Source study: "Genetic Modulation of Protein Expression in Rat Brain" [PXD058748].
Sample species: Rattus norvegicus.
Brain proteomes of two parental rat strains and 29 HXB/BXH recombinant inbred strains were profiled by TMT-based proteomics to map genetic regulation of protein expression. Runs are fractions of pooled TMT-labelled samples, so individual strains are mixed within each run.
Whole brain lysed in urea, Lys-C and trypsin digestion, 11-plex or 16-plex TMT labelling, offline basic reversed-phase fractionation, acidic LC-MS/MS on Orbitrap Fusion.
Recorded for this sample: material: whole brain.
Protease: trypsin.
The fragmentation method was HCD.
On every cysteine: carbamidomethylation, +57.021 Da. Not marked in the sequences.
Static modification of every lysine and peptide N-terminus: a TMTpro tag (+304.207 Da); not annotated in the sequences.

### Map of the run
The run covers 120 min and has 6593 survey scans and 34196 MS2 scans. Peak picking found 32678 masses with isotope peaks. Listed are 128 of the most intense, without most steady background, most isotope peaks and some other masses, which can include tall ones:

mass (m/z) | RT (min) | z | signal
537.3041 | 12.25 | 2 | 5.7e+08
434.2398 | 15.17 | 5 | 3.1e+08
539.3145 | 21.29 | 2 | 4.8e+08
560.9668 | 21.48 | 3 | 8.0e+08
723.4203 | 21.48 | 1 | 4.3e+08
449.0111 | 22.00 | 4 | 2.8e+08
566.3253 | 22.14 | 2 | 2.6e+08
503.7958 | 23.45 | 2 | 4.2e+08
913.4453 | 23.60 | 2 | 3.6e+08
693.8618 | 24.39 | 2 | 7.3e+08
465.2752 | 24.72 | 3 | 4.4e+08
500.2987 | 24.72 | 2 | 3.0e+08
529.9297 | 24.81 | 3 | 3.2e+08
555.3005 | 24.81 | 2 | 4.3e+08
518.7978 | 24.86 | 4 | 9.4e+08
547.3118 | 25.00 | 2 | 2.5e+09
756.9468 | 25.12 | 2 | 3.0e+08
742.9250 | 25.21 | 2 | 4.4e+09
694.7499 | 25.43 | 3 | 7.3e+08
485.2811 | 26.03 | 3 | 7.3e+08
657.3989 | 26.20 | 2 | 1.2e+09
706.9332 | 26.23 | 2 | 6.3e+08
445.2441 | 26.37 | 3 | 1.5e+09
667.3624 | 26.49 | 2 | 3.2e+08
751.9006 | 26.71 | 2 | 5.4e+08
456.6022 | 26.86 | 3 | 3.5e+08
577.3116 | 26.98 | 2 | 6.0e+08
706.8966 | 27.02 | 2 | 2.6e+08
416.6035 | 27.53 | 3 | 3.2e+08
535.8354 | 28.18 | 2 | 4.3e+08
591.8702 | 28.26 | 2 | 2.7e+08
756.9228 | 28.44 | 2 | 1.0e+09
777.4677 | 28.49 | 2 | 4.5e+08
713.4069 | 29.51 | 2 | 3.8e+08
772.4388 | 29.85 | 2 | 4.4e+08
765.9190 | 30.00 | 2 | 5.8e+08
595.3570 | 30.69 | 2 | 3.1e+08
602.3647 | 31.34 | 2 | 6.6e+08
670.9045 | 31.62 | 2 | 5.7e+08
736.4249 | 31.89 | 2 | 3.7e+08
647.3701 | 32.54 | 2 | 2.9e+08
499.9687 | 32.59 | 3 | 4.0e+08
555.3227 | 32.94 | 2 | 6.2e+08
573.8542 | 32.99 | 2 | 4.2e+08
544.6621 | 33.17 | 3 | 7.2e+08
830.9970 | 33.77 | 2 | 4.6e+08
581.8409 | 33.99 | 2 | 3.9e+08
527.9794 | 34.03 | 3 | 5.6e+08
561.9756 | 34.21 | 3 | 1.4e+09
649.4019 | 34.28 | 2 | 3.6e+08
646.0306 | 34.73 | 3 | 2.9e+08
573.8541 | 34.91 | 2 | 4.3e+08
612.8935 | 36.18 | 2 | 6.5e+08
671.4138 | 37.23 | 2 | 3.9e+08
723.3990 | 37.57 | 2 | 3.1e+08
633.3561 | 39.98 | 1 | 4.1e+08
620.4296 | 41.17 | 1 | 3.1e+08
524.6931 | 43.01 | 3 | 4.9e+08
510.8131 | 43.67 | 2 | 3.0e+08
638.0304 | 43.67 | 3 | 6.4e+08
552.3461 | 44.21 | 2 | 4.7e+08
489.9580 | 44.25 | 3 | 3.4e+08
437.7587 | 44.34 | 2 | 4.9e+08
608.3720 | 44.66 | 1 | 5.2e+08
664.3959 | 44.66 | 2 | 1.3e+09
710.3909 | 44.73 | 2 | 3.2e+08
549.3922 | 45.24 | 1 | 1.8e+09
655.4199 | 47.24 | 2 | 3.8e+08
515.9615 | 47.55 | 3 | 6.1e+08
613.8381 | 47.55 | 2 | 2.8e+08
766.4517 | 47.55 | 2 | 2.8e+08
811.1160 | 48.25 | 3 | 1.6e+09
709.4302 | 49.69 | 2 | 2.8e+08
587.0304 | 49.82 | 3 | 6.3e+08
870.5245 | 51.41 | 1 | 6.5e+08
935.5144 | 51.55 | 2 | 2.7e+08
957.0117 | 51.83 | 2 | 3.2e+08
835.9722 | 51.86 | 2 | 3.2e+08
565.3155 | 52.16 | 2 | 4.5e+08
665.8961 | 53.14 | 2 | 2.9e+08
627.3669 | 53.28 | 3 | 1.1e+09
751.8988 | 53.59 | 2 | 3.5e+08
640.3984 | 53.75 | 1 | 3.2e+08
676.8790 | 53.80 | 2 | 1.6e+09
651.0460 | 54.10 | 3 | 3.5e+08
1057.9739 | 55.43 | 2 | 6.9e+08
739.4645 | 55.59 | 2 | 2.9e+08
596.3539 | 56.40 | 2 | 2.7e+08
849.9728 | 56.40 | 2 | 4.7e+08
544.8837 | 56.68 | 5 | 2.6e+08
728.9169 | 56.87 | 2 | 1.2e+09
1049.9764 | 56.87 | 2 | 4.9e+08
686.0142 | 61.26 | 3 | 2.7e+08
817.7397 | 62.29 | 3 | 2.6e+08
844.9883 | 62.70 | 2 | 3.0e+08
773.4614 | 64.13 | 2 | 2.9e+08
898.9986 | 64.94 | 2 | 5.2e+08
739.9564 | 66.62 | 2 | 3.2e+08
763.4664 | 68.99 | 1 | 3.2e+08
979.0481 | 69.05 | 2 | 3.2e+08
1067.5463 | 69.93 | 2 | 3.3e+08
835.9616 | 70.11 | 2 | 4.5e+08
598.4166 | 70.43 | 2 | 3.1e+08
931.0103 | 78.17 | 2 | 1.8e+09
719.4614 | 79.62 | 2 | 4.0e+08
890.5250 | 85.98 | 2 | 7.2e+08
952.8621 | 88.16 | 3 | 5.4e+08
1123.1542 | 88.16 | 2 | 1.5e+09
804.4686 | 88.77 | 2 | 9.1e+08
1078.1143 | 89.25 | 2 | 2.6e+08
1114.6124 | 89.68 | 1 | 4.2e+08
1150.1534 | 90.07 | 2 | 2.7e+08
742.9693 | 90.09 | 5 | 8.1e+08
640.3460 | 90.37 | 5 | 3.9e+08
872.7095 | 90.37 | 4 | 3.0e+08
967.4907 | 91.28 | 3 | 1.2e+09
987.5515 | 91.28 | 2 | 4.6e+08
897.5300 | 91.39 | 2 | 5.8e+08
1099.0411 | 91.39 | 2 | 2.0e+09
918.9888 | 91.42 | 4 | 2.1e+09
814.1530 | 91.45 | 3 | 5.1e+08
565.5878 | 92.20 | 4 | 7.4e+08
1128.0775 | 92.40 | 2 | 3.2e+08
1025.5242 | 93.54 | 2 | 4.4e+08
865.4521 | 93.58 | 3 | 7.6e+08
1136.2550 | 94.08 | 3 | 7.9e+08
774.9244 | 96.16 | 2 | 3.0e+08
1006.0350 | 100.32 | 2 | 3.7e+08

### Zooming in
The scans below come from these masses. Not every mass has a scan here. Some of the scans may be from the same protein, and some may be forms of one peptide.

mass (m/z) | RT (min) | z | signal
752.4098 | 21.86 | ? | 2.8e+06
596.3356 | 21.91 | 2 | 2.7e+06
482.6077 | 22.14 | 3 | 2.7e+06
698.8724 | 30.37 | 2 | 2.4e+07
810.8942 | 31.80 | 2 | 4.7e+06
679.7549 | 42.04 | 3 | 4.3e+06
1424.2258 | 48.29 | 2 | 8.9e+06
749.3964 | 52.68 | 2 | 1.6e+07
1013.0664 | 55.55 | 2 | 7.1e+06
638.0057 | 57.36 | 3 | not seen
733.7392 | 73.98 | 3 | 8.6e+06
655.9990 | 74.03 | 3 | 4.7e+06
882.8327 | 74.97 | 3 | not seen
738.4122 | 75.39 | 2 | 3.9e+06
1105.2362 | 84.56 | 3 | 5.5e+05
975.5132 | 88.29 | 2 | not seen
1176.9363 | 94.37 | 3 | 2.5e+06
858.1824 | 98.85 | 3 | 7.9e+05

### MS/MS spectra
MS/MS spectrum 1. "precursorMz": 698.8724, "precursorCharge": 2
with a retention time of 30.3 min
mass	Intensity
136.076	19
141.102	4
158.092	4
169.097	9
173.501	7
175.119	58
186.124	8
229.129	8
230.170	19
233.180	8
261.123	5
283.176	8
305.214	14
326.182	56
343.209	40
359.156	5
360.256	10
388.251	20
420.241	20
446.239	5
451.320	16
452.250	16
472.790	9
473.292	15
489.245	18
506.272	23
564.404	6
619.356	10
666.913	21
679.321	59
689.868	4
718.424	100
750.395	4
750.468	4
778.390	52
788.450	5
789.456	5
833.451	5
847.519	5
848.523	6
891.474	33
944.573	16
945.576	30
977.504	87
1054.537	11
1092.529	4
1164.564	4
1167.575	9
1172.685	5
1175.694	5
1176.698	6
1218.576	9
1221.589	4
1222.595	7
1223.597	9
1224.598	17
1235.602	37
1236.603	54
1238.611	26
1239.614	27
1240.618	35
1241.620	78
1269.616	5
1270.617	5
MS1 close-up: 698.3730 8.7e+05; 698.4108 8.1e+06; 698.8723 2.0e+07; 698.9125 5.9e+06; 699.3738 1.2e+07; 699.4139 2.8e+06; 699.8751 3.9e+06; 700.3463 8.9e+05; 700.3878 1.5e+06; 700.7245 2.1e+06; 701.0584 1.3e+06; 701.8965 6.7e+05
Annotation: [(175.119, "y1 +R"), (343.209, "y3 +PA"), (506.272, "y4 +Y"), (619.356, "y5 +I"), (718.424, "y6 +V"), (833.451, "y7 +D"), (977.504, "y9 +GS"), (420.241, "b1 +D"), (679.321, "b4 +GSD"), (778.390, "b5 +V"), (891.474, "b6 +I"), (1054.537, "b7 +Y"), (158.092, "y1-NH3"), (229.129, "y2-NH3"), (326.182, "y3-NH3"), (489.245, "y4-NH3"), (750.395, "a5"), (689.868, "p-H2O^2"), (141.102, "internal PA-CO"), (169.097, "internal PA"), (261.123, "internal YP"), (359.156, "internal GSDV"), (136.076, "imm(Y)"), (305.214, "tag ion")]
Candidates:
#1 DGSDVIYPAR	99%
Protein: DnaJ (Hsp40) homolog, subfamily B, member 1 (Predicted), isoform CRA_a (Dnajb1_predicted, A6IYD8)

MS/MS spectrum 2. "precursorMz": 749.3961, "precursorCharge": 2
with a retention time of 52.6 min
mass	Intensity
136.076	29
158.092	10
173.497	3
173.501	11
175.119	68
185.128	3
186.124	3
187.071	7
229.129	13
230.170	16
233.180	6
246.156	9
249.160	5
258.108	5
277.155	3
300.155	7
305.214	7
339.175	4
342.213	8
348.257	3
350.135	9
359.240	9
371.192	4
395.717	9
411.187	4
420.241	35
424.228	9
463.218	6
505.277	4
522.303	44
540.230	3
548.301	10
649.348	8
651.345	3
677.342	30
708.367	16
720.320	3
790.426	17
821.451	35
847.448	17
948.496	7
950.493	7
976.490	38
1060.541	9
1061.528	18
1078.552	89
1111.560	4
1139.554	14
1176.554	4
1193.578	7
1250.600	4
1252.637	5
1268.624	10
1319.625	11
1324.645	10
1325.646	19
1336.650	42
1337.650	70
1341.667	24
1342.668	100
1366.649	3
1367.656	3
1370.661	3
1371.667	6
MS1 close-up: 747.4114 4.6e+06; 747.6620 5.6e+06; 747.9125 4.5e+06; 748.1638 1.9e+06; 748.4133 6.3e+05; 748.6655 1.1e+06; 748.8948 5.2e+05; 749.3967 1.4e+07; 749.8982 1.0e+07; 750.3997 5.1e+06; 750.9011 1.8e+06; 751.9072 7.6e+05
Annotation: [(175.119, "y1 +R"), (246.156, "y2 +A"), (359.240, "y3 +L"), (522.303, "y4 +Y"), (651.345, "y5 +E"), (708.367, "y6 +G"), (821.451, "y7 +L"), (950.493, "y8 +E"), (1078.552, "y9 +Q"), (420.241, "b1 +D"), (548.301, "b2 +Q"), (677.342, "b3 +E"), (790.426, "b4 +L"), (847.448, "b5 +G"), (976.490, "b6 +E"), (1139.554, "b7 +Y"), (1252.637, "b8 +L"), (158.092, "y1-NH3"), (229.129, "y2-NH3"), (342.213, "y3-NH3"), (505.277, "y4-NH3"), (1060.541, "y9-H2O"), (1061.528, "y9-NH3"), (649.348, "a3"), (948.496, "a6"), (1111.560, "a7"), (185.128, "internal LA"), (187.071, "internal GE"), (249.160, "internal YL-CO"), (258.108, "internal QE"), (277.155, "internal YL"), (300.155, "internal ELG"), (350.135, "internal GEY"), (371.192, "internal QEL"), (463.218, "internal LGEY"), (136.076, "imm(Y)"), (305.214, "tag ion")]
Candidates:
#1 DQELGEYLAR	99%
Protein: Secretogranin-2 (Scg2, P10362)

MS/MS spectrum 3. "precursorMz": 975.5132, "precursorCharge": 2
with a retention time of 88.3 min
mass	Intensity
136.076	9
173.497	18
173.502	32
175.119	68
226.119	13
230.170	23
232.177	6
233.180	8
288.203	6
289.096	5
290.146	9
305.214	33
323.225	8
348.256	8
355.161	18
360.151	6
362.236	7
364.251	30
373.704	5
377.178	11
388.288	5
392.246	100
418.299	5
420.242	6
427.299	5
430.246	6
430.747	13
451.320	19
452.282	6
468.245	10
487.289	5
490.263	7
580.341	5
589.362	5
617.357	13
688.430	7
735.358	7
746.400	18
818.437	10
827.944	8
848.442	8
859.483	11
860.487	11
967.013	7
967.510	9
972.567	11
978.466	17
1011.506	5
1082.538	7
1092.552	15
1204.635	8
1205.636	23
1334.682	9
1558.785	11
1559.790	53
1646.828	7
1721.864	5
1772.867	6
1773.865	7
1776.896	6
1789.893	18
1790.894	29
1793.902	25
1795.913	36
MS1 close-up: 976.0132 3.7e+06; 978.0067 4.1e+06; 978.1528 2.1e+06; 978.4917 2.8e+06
Annotation: [(175.119, "y1 +R"), (290.146, "y2 +D"), (377.178, "y3 +S"), (490.263, "y4 +I"), (818.437, "y8"), (978.466, "y9 +C"), (1204.635, "y11 +LL"), (1558.785, "y14 +PQE"), (392.246, "b1 +S"), (617.357, "b3 +PQ"), (746.400, "b4 +E"), (859.483, "b5 +L"), (972.567, "b6 +L"), (360.151, "y3-NH3"), (364.251, "a1"), (589.362, "a3"), (967.013, "p-NH3^2"), (289.096, "internal CGA"), (355.161, "internal PQE"), (468.245, "internal PQEL"), (305.214, "tag ion"), (860.487, "b5+i"), (967.510, "p-NH3^2+i")]
Candidates:
#1 SPQELLCGASLISDR	99%
Protein: Prothrombin (F2, P18292)

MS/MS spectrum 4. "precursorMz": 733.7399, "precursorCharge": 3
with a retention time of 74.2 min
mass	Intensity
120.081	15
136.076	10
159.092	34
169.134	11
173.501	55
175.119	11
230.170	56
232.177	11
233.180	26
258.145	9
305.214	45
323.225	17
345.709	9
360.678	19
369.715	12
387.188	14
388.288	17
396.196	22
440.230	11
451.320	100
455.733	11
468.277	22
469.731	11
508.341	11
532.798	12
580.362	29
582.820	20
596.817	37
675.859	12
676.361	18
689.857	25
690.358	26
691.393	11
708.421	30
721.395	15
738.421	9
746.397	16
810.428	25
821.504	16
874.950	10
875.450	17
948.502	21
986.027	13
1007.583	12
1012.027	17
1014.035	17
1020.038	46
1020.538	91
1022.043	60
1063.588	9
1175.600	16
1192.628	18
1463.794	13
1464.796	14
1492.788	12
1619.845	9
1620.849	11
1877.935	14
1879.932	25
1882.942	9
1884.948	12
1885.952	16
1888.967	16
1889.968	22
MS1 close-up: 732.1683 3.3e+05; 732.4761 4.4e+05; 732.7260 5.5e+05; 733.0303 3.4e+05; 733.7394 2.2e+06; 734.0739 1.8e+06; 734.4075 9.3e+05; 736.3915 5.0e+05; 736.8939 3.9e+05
Annotation: [(451.320, "y1 +K"), (580.362, "y2 +E"), (708.421, "y3 +Q"), (821.504, "y4 +L"), (1007.583, "y5 +W"), (468.277, "b1 +Y"), (738.421, "b3 +NR"), (369.715, "b3^2"), (1063.588, "b6 +PVE"), (1192.628, "b7 +E"), (596.817, "b7^2"), (689.857, "b8^2 +W"), (746.397, "b9^2 +L"), (1619.845, "b10 +Q"), (810.428, "b10^2"), (874.950, "b11^2 +E"), (691.393, "y3-NH3"), (345.709, "y3-H2O^2"), (721.395, "b3-NH3"), (1175.600, "b7-NH3"), (136.076, "imm(Y)"), (159.092, "imm(W)"), (305.214, "tag ion"), (690.358, "b8^2+i"), (875.450, "b11^2+i"), (1620.849, "b10+i")]
Candidates:
#1 YNRPVEEWLQEK	99%
Protein: Neurexin-3 (Nrxn3, Q07310)

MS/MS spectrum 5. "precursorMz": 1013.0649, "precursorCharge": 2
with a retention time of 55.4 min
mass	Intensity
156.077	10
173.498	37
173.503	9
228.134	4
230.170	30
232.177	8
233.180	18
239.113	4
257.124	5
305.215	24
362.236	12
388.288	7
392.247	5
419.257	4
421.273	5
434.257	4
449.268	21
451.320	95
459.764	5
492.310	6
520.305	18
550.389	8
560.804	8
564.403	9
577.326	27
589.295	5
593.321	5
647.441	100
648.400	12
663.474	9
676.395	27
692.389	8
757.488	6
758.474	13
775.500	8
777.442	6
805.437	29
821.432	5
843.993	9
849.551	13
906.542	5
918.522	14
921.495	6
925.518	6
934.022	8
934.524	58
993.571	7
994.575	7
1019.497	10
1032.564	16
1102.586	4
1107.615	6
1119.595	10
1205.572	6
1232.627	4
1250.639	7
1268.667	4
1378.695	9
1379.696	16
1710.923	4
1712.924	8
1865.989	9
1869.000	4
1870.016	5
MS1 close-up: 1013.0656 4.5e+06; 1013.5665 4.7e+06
Annotation: [(451.320, "y1 +K"), (550.389, "y2 +V"), (647.441, "y3 +P"), (775.500, "y4 +Q"), (906.542, "y5 +M"), (993.571, "y6 +S"), (1107.615, "y7 +N"), (362.236, "b1 +G"), (449.268, "b2 +S"), (520.305, "b3 +A"), (577.326, "b4 +G"), (676.395, "b5 +V"), (805.437, "b6 +E"), (918.522, "b7 +L"), (1032.564, "b8 +N"), (1119.595, "b9 +S"), (1250.639, "b10 +M"), (1378.695, "b11 +Q"), (757.488, "y4-H2O"), (758.474, "y4-NH3"), (1232.627, "b10-H2O"), (421.273, "a2"), (492.310, "a3"), (648.400, "a5"), (777.442, "a6"), (228.134, "internal LN"), (305.215, "tag ion"), (994.575, "y6+i"), (1379.696, "b11+i")]
Candidates:
#1 GSAGVELNSMQPVK	99%
Protein: Solute carrier family 2, facilitated glucose transporter member 3 (Slc2a3, Q07647)

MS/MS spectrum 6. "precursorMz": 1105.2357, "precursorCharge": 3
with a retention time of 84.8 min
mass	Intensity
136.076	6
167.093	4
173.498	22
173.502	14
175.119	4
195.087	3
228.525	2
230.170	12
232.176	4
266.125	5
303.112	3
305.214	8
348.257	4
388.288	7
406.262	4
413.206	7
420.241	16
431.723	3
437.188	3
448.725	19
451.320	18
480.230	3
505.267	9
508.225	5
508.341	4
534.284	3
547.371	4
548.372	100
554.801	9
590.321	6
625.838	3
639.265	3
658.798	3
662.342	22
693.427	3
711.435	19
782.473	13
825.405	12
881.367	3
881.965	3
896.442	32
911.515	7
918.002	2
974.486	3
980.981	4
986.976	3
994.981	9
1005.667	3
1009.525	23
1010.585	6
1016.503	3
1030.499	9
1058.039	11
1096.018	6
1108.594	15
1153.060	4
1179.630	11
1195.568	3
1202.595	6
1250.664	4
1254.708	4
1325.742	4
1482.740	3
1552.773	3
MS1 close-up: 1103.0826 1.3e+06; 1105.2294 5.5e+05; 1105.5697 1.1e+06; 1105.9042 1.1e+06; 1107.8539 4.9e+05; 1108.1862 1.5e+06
Annotation: [(451.320, "y1 +K"), (548.372, "y2 +P"), (711.435, "y3 +Y"), (782.473, "y4 +A"), (911.515, "y5 +E"), (1010.585, "y6 +V"), (1254.708, "y8 +MI"), (1325.742, "y9 +A"), (420.241, "b1 +D"), (534.284, "b3 +GG"), (662.342, "b4 +Q"), (825.405, "b5 +Y"), (896.442, "b6 +A"), (1009.525, "b7 +L"), (1108.594, "b8 +V"), (1179.630, "b9 +A"), (1250.664, "b10 +A"), (1552.773, "b13 +CAA"), (994.981, "b18^2"), (1030.499, "b19^2 +A"), (1096.018, "b20^2 +M"), (693.427, "y3-H2O"), (167.093, "internal GH-CO"), (195.087, "internal GH"), (266.125, "internal GHA"), (303.112, "internal AAC"), (136.076, "imm(Y)"), (305.214, "tag ion")]
Candidates:
#1 DGGQYALVAACAAGGQGHAMIVEAYPK	99%
Protein: Trifunctional enzyme subunit beta, mitochondrial (Hadhb, Q60587)

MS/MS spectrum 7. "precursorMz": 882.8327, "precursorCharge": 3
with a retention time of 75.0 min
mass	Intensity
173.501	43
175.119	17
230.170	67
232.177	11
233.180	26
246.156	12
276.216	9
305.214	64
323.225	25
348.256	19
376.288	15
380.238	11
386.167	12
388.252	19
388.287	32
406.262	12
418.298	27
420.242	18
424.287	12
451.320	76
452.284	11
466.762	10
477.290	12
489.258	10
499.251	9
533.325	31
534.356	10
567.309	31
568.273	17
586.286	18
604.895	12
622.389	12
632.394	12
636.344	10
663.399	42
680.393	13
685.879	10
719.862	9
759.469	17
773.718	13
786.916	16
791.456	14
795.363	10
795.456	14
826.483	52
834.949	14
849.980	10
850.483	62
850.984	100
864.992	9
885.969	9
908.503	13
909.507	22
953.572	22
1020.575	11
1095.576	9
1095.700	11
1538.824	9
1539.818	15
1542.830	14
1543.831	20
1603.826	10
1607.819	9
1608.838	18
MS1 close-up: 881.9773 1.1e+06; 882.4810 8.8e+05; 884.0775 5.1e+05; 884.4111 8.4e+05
Annotation: [(451.320, "y1 +K"), (663.399, "y3 +PD"), (1095.700, "y4 +K"), (604.895, "y5^2 +I"), (418.298, "b1 +I"), (533.325, "b2 +D"), (632.394, "b3 +V"), (795.456, "b4 +Y"), (466.762, "b5^2 +H"), (1095.576, "b6 +Y"), (719.862, "b9^2 +EVD"), (305.214, "tag ion")]
Candidates:
#1 IDVYHYEVDIKPDK	99%
Protein: Protein argonaute-1 (Ago1, A0A8I5Y871)

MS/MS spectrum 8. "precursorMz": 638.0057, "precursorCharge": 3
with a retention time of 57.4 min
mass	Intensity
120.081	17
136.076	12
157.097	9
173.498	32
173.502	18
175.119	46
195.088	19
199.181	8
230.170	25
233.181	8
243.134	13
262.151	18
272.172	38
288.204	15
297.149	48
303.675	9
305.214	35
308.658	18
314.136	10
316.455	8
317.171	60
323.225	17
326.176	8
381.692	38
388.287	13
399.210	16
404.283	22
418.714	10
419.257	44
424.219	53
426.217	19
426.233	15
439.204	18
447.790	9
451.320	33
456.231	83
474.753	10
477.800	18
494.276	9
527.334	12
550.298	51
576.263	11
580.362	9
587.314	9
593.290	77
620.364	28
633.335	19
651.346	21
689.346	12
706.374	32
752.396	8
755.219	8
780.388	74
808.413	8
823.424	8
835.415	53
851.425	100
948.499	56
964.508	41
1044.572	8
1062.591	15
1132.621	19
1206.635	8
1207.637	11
Annotation: [(175.119, "y1 +R"), (262.151, "y2 +S"), (399.210, "y3 +H"), (456.231, "y4 +G"), (593.290, "y5 +H"), (297.149, "y5^2"), (706.374, "y6 +L"), (835.415, "y7 +E"), (948.499, "y8 +L"), (474.753, "y8^2"), (1132.621, "y10 +AL"), (419.257, "b1 +N"), (550.298, "b2 +M"), (651.346, "b3 +T"), (780.388, "b4 +E"), (851.425, "b5 +A"), (964.508, "b6 +L"), (1206.635, "b8 +LE"), (439.204, "y4-NH3"), (576.263, "y5-NH3"), (689.346, "y6-NH3"), (633.335, "b3-H2O"), (752.396, "a4"), (823.424, "a5"), (195.088, "internal HG"), (243.134, "internal LE"), (305.214, "tag ion"), (1207.637, "b8+i")]
Candidates:
#1 NMTEALLELHGHSR	99%
Protein: Coronin (Coro2b, F1LMV9)

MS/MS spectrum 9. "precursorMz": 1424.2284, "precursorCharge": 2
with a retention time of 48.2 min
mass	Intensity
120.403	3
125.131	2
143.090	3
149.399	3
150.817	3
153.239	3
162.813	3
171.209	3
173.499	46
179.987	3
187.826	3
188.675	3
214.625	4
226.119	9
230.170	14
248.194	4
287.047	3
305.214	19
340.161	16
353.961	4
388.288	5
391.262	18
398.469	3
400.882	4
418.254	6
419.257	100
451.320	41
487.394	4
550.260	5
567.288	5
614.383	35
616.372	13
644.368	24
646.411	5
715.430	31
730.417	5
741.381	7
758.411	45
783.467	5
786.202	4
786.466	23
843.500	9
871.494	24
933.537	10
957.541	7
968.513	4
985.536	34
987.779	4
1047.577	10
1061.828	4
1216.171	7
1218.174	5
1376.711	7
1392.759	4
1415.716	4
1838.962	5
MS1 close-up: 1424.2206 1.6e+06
Annotation: [(451.320, "y1 +K"), (614.383, "y2 +Y"), (715.430, "y3 +T"), (786.466, "y4 +A"), (933.537, "y5 +F"), (1047.577, "y6 +N"), (1376.711, "y9 +NSQ"), (419.257, "b1 +N"), (644.368, "b3 +PQ"), (758.411, "b4 +N"), (871.494, "b5 +I"), (985.536, "b6 +N"), (741.381, "b4-NH3"), (968.513, "b6-NH3"), (391.262, "a1"), (616.372, "a3"), (730.417, "a4"), (843.500, "a5"), (957.541, "a6"), (1415.716, "p-NH3^2"), (226.119, "internal PQ"), (340.161, "internal PQN"), (567.288, "internal PQNIN"), (305.214, "tag ion")]
Candidates:
#1 NPQNINPSSSQNSQNFATYK	99%
Protein: Glutamate receptor 2 (Gria2, P19491)

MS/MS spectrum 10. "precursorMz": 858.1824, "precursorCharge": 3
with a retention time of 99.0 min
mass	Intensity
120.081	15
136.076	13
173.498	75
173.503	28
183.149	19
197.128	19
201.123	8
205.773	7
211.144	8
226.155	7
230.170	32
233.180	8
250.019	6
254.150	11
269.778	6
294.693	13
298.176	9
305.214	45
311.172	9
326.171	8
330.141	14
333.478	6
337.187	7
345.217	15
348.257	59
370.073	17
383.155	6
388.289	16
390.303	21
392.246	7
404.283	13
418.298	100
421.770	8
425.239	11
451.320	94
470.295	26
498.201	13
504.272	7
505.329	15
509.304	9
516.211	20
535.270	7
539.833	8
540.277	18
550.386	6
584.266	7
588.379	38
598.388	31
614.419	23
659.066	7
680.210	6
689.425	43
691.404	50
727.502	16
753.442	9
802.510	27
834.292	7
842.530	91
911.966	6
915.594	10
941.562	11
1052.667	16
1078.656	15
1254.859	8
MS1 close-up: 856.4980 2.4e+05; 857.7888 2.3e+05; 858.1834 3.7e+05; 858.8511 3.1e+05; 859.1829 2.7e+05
Annotation: [(451.320, "y1 +K"), (588.379, "y2 +H"), (294.693, "y2^2"), (689.425, "y3 +T"), (345.217, "y3^2"), (802.510, "y4 +L"), (915.594, "y5 +I"), (1078.656, "y6 +Y"), (539.833, "y6^2"), (418.298, "b1 +L"), (614.419, "b3 +PV"), (727.502, "b4 +I"), (842.530, "b5 +D"), (1052.667, "b7 +PI"), (390.303, "a1"), (183.149, "internal PI-CO"), (197.128, "internal PV"), (201.123, "internal IS"), (211.144, "internal PI"), (298.176, "internal PIS"), (326.171, "internal IDP"), (330.141, "internal SGNA"), (425.239, "internal PVID"), (540.277, "internal PISGNA"), (136.076, "imm(Y)"), (305.214, "tag ion")]
Candidates:
#1 LPVIDPISGNALYILTHK	99%
Protein: Protein kinase AMP-activated non-catalytic subunit gamma 2 (Prkag2, A0A140UHX4)

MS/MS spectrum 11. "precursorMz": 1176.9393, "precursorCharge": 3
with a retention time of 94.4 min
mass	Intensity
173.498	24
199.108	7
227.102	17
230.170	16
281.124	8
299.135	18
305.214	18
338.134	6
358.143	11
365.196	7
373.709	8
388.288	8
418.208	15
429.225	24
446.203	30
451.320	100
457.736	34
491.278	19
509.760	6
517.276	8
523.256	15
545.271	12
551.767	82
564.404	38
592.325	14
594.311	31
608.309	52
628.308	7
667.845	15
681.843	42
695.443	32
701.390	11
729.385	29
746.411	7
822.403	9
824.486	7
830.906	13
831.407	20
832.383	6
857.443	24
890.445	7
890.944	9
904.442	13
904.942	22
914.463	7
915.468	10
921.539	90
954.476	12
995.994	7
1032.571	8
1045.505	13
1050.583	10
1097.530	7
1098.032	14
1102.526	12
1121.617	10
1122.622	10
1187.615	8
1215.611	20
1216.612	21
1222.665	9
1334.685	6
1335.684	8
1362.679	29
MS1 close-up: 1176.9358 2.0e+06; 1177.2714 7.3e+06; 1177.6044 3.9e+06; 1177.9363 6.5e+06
Annotation: [(451.320, "y1 +K"), (564.404, "y2 +I"), (695.443, "y3 +M"), (824.486, "y4 +E"), (921.539, "y5 +P"), (1050.583, "y6 +E"), (1121.617, "y7 +A"), (1222.665, "y8 +T"), (491.278, "b2 +GE"), (592.325, "b3 +T"), (729.385, "b4 +H"), (365.196, "b4^2"), (857.443, "b5 +Q"), (429.225, "b5^2"), (914.463, "b6 +G"), (457.736, "b6^2"), (1045.505, "b7 +M"), (523.256, "b7^2"), (1102.526, "b8 +G"), (551.767, "b8^2"), (1215.611, "b9 +L"), (608.309, "b9^2"), (1362.679, "b10 +F"), (681.843, "b10^2"), (830.906, "b13^2 +PSN"), (904.442, "b14^2 +F"), (1097.530, "b18^2"), (1032.571, "y6-H2O"), (517.276, "y6-NH3^2"), (995.994, "b16-NH3^2"), (701.390, "a4"), (1187.615, "a9"), (1334.685, "a10"), (199.108, "internal EP-CO"), (227.102, "internal EP"), (281.124, "internal PSN-H2O"), (299.135, "internal PSN"), (358.143, "internal PEM"), (446.203, "internal FPSN"), (545.271, "internal PSNFV"), (305.214, "tag ion"), (831.407, "b13^2+i"), (904.942, "b14^2+i"), (1098.032, "b18^2+i"), (1122.622, "y7+i"), (1216.612, "b9+i"), (1335.684, "a10+i")]
Candidates:
#1 GETHQGMGLFPSNFVTADLTAEPEMIK	99%
Protein: RCG55706 (Stam, A0A0G2K9W6)

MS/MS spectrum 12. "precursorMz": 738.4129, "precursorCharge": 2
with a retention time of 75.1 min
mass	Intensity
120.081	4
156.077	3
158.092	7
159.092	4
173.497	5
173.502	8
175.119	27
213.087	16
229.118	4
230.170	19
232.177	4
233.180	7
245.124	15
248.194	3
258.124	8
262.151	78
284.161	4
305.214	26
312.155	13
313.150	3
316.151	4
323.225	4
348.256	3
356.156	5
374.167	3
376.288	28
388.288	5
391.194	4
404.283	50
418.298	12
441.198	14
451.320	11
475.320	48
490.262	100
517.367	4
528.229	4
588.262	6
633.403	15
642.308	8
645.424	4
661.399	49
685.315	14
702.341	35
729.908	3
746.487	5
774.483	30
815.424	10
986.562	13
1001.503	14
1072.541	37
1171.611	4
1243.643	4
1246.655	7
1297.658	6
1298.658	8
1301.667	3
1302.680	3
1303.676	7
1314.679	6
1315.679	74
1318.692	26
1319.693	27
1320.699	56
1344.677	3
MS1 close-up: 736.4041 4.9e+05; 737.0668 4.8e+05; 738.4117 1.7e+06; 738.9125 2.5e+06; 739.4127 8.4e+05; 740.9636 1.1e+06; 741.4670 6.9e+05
Annotation: [(175.119, "y1 +R"), (262.151, "y2 +S"), (391.194, "y3 +E"), (490.262, "y4 +V"), (702.341, "y6 +PD"), (815.424, "y7 +I"), (1001.503, "y8 +W"), (1072.541, "y9 +A"), (404.283, "b1 +V"), (475.320, "b2 +A"), (661.399, "b3 +W"), (774.483, "b4 +I"), (986.562, "b6 +PD"), (158.092, "y1-NH3"), (245.124, "y2-NH3"), (374.167, "y3-NH3"), (588.262, "y5-NH3"), (685.315, "y6-NH3"), (376.288, "a1"), (633.403, "a3"), (746.487, "a4"), (213.087, "internal PD"), (229.118, "internal VE"), (258.124, "internal AW"), (312.155, "internal PDV"), (316.151, "internal VES"), (441.198, "internal PDVE"), (528.229, "internal PDVES"), (159.092, "imm(W)"), (305.214, "tag ion")]
Candidates:
#1 VAWIPDVESR	99%
Protein: Secretogranin-2 (Scg2, P10362)

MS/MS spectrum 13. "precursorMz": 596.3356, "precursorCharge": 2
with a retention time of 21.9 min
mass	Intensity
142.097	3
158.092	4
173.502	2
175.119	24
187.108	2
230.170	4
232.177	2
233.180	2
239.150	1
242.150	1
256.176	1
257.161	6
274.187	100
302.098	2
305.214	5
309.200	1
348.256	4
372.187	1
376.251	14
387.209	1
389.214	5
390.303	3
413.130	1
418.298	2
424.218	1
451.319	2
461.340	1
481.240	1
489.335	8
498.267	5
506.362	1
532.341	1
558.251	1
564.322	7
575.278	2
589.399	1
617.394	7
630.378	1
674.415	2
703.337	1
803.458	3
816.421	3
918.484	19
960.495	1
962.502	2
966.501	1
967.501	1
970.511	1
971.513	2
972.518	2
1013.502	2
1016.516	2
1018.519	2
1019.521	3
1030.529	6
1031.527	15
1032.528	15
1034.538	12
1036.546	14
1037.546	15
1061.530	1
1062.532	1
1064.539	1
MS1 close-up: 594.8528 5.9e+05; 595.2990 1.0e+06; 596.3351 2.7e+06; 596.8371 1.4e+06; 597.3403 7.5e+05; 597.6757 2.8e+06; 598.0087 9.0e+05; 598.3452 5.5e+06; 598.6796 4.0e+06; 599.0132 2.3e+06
Annotation: [(175.119, "y1 +R"), (274.187, "y2 +V"), (389.214, "y3 +D"), (575.278, "y5 +GE"), (703.337, "y6 +Q"), (816.421, "y7 +L"), (376.251, "b1 +A"), (489.335, "b2 +L"), (617.394, "b3 +Q"), (674.415, "b4 +G"), (803.458, "b5 +E"), (918.484, "b6 +D"), (158.092, "y1-NH3"), (256.176, "y2-H2O"), (257.161, "y2-NH3"), (372.187, "y3-NH3"), (558.251, "y5-NH3"), (348.256, "a1"), (461.340, "a2"), (589.399, "a3"), (242.150, "internal LQ"), (302.098, "internal GED"), (305.214, "tag ion")]
Candidates:
#1 ALQGEDVR	99%
Protein: cGMP-dependent protein kinase (Prkg1, A0A8I6A9E8)

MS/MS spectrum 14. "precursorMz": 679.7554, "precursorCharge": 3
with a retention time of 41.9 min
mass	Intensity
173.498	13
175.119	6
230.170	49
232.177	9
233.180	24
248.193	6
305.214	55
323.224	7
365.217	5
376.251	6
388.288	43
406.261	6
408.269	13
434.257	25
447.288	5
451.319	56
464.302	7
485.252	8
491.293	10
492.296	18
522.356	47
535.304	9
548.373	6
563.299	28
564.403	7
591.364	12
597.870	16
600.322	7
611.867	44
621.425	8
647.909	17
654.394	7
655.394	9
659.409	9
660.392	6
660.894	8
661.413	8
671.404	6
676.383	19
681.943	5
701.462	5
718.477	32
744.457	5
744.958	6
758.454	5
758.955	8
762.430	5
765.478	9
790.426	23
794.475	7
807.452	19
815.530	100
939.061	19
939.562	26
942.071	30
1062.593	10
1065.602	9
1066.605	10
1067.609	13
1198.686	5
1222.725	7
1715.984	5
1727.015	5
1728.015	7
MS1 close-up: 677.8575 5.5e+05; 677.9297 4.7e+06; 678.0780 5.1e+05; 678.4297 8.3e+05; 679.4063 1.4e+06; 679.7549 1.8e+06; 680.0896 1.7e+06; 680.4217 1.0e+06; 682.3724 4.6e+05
Annotation: [(451.319, "y1 +K"), (522.356, "y2 +A"), (621.425, "y3 +V"), (718.477, "y4 +P"), (815.530, "y5 +P"), (408.269, "y5^2"), (434.257, "b1 +E"), (563.299, "b2 +E"), (676.383, "b3 +I"), (790.426, "b4 +N"), (1222.725, "b5 +K"), (611.867, "b5^2"), (660.392, "b6^2 +P"), (758.454, "b8^2 +PV"), (406.261, "a1"), (535.304, "a2"), (762.430, "a4"), (365.217, "internal PPVA"), (305.214, "tag ion"), (660.894, "b6^2+i"), (758.955, "b8^2+i")]
Candidates:
#1 EEINKPPVAK	99%
Protein: KIAA0319 like (Kiaa0319l, A0A8I6APE1)

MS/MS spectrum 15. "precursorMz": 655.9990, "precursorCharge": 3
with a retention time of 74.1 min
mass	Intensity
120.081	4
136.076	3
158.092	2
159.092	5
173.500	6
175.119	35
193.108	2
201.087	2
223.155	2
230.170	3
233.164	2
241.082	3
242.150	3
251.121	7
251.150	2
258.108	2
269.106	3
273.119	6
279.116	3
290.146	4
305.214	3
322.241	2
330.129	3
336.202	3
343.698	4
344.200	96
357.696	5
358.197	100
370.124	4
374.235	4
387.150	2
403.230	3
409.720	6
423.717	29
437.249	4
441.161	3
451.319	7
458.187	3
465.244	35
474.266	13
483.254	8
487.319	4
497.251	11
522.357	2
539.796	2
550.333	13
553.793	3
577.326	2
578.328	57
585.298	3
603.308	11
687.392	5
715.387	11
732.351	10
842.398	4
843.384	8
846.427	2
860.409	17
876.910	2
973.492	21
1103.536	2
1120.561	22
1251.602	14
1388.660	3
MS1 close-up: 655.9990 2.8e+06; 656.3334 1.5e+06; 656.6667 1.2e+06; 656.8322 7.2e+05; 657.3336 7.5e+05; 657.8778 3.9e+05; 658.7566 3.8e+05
Annotation: [(175.119, "y1 +R"), (290.146, "y2 +D"), (403.230, "y3 +I"), (474.266, "y4 +A"), (603.308, "y5 +E"), (732.351, "y6 +E"), (860.409, "y7 +Q"), (973.492, "y8 +L"), (1120.561, "y9 +F"), (1251.602, "y10 +M"), (1388.660, "y11 +H"), (465.244, "b1 +C"), (578.328, "b2 +L"), (715.387, "b3 +H"), (358.197, "b3^2"), (846.427, "b4 +M"), (423.717, "b4^2"), (497.251, "b5^2 +F"), (553.793, "b6^2 +L"), (158.092, "y1-NH3"), (273.119, "y2-NH3"), (585.298, "y5-H2O"), (842.398, "y7-H2O"), (843.384, "y7-NH3"), (1103.536, "y9-NH3"), (437.249, "a1"), (550.333, "a2"), (687.392, "a3"), (201.087, "internal EA"), (223.155, "internal LH-CO"), (242.150, "internal LQ"), (251.121, "internal MF-CO"), (251.150, "internal LH"), (258.108, "internal QE"), (269.106, "internal HM"), (279.116, "internal MF"), (330.129, "internal EEA"), (387.150, "internal QEE"), (458.187, "internal QEEA"), (120.081, "imm(F)"), (305.214, "tag ion")]
Candidates:
#1 CLHMFLQEEAIDR	99%
Protein: RCG36369, isoform CRA_b (rCG_36369, A6IQ98)

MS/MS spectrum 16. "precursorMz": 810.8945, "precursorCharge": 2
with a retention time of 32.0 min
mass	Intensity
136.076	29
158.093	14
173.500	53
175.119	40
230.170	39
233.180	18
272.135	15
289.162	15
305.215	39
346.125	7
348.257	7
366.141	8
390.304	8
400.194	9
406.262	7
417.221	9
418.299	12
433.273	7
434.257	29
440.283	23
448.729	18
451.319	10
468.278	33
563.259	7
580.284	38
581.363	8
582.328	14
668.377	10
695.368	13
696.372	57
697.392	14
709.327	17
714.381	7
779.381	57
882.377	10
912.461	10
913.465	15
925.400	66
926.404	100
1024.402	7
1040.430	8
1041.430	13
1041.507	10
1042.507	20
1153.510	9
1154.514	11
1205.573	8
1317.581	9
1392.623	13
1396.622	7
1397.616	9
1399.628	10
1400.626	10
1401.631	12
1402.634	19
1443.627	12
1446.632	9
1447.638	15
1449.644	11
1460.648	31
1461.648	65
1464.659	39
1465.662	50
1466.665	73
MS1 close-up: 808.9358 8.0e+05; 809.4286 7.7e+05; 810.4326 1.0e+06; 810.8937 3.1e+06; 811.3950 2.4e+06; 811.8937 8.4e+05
Annotation: [(175.119, "y1 +R"), (289.162, "y2 +N"), (417.221, "y3 +Q"), (580.284, "y4 +Y"), (709.327, "y5 +E"), (925.400, "y7 +SE"), (1040.430, "y8 +D"), (1153.510, "y9 +L"), (468.278, "b1 +Y"), (581.363, "b2 +L"), (912.461, "b5 +DSE"), (1041.507, "b6 +E"), (158.093, "y1-NH3"), (272.135, "y2-NH3"), (400.194, "y3-NH3"), (563.259, "y4-NH3"), (440.283, "a1"), (346.125, "internal SEE"), (136.076, "imm(Y)"), (305.215, "tag ion"), (1154.514, "y9+i")]
Candidates:
#1 YLDSEEYQNR	99%
Protein: Small ribosomal subunit protein mS40 (Mrps18b, F6Q5K7)

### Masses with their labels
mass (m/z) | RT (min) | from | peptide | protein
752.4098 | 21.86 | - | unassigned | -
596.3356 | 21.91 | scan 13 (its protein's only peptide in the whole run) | ALQGEDVR | Prkg1 (rests on one peptide)
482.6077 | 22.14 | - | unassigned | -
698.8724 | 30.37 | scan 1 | DGSDVIYPAR | DnaJ (Hsp40) homolog, subfamily B, member 1 (Predicted), isoform CRA_a (A6IYD8)
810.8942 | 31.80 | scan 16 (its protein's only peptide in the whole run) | YLDSEEYQNR | Mrps18b (rests on one peptide)
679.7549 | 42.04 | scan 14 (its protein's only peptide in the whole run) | EEINKPPVAK | KIAA0319 like (A0A8I6APE1) (rests on one peptide)
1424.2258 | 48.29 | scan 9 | NPQNINPSSSQNSQNFATYK | Gria2
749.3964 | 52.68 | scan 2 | DQELGEYLAR | Scg2
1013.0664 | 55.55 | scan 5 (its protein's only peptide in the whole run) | GSAGVELNSMQPVK | Slc2a3 (rests on one peptide)
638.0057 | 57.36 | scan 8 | NMTEALLELHGHSR | Coro2b
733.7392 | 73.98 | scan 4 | YNRPVEEWLQEK | Nrxn3
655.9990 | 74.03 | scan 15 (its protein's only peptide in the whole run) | CLHMFLQEEAIDR | RCG36369, isoform CRA_b (A6IQ98) (rests on one peptide)
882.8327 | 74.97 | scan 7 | IDVYHYEVDIKPDK | Ago1
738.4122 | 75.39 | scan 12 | VAWIPDVESR | Scg2
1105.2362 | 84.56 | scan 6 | DGGQYALVAACAAGGQGHAMIVEAYPK | Hadhb
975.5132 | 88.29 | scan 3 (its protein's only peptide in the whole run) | SPQELLCGASLISDR | F2 (rests on one peptide)
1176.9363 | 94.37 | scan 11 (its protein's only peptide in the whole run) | GETHQGMGLFPSNFVTADLTAEPEMIK | Stam (rests on one peptide)
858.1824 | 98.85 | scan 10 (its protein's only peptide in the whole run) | LPVIDPISGNALYILTHK | Prkag2 (rests on one peptide)

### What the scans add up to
- Scans 2 and 12: 2 peptides of Secretogranin-2 (Scg2, P10362). These scans cover residues 483-492 and 503-512 of its 619 residues.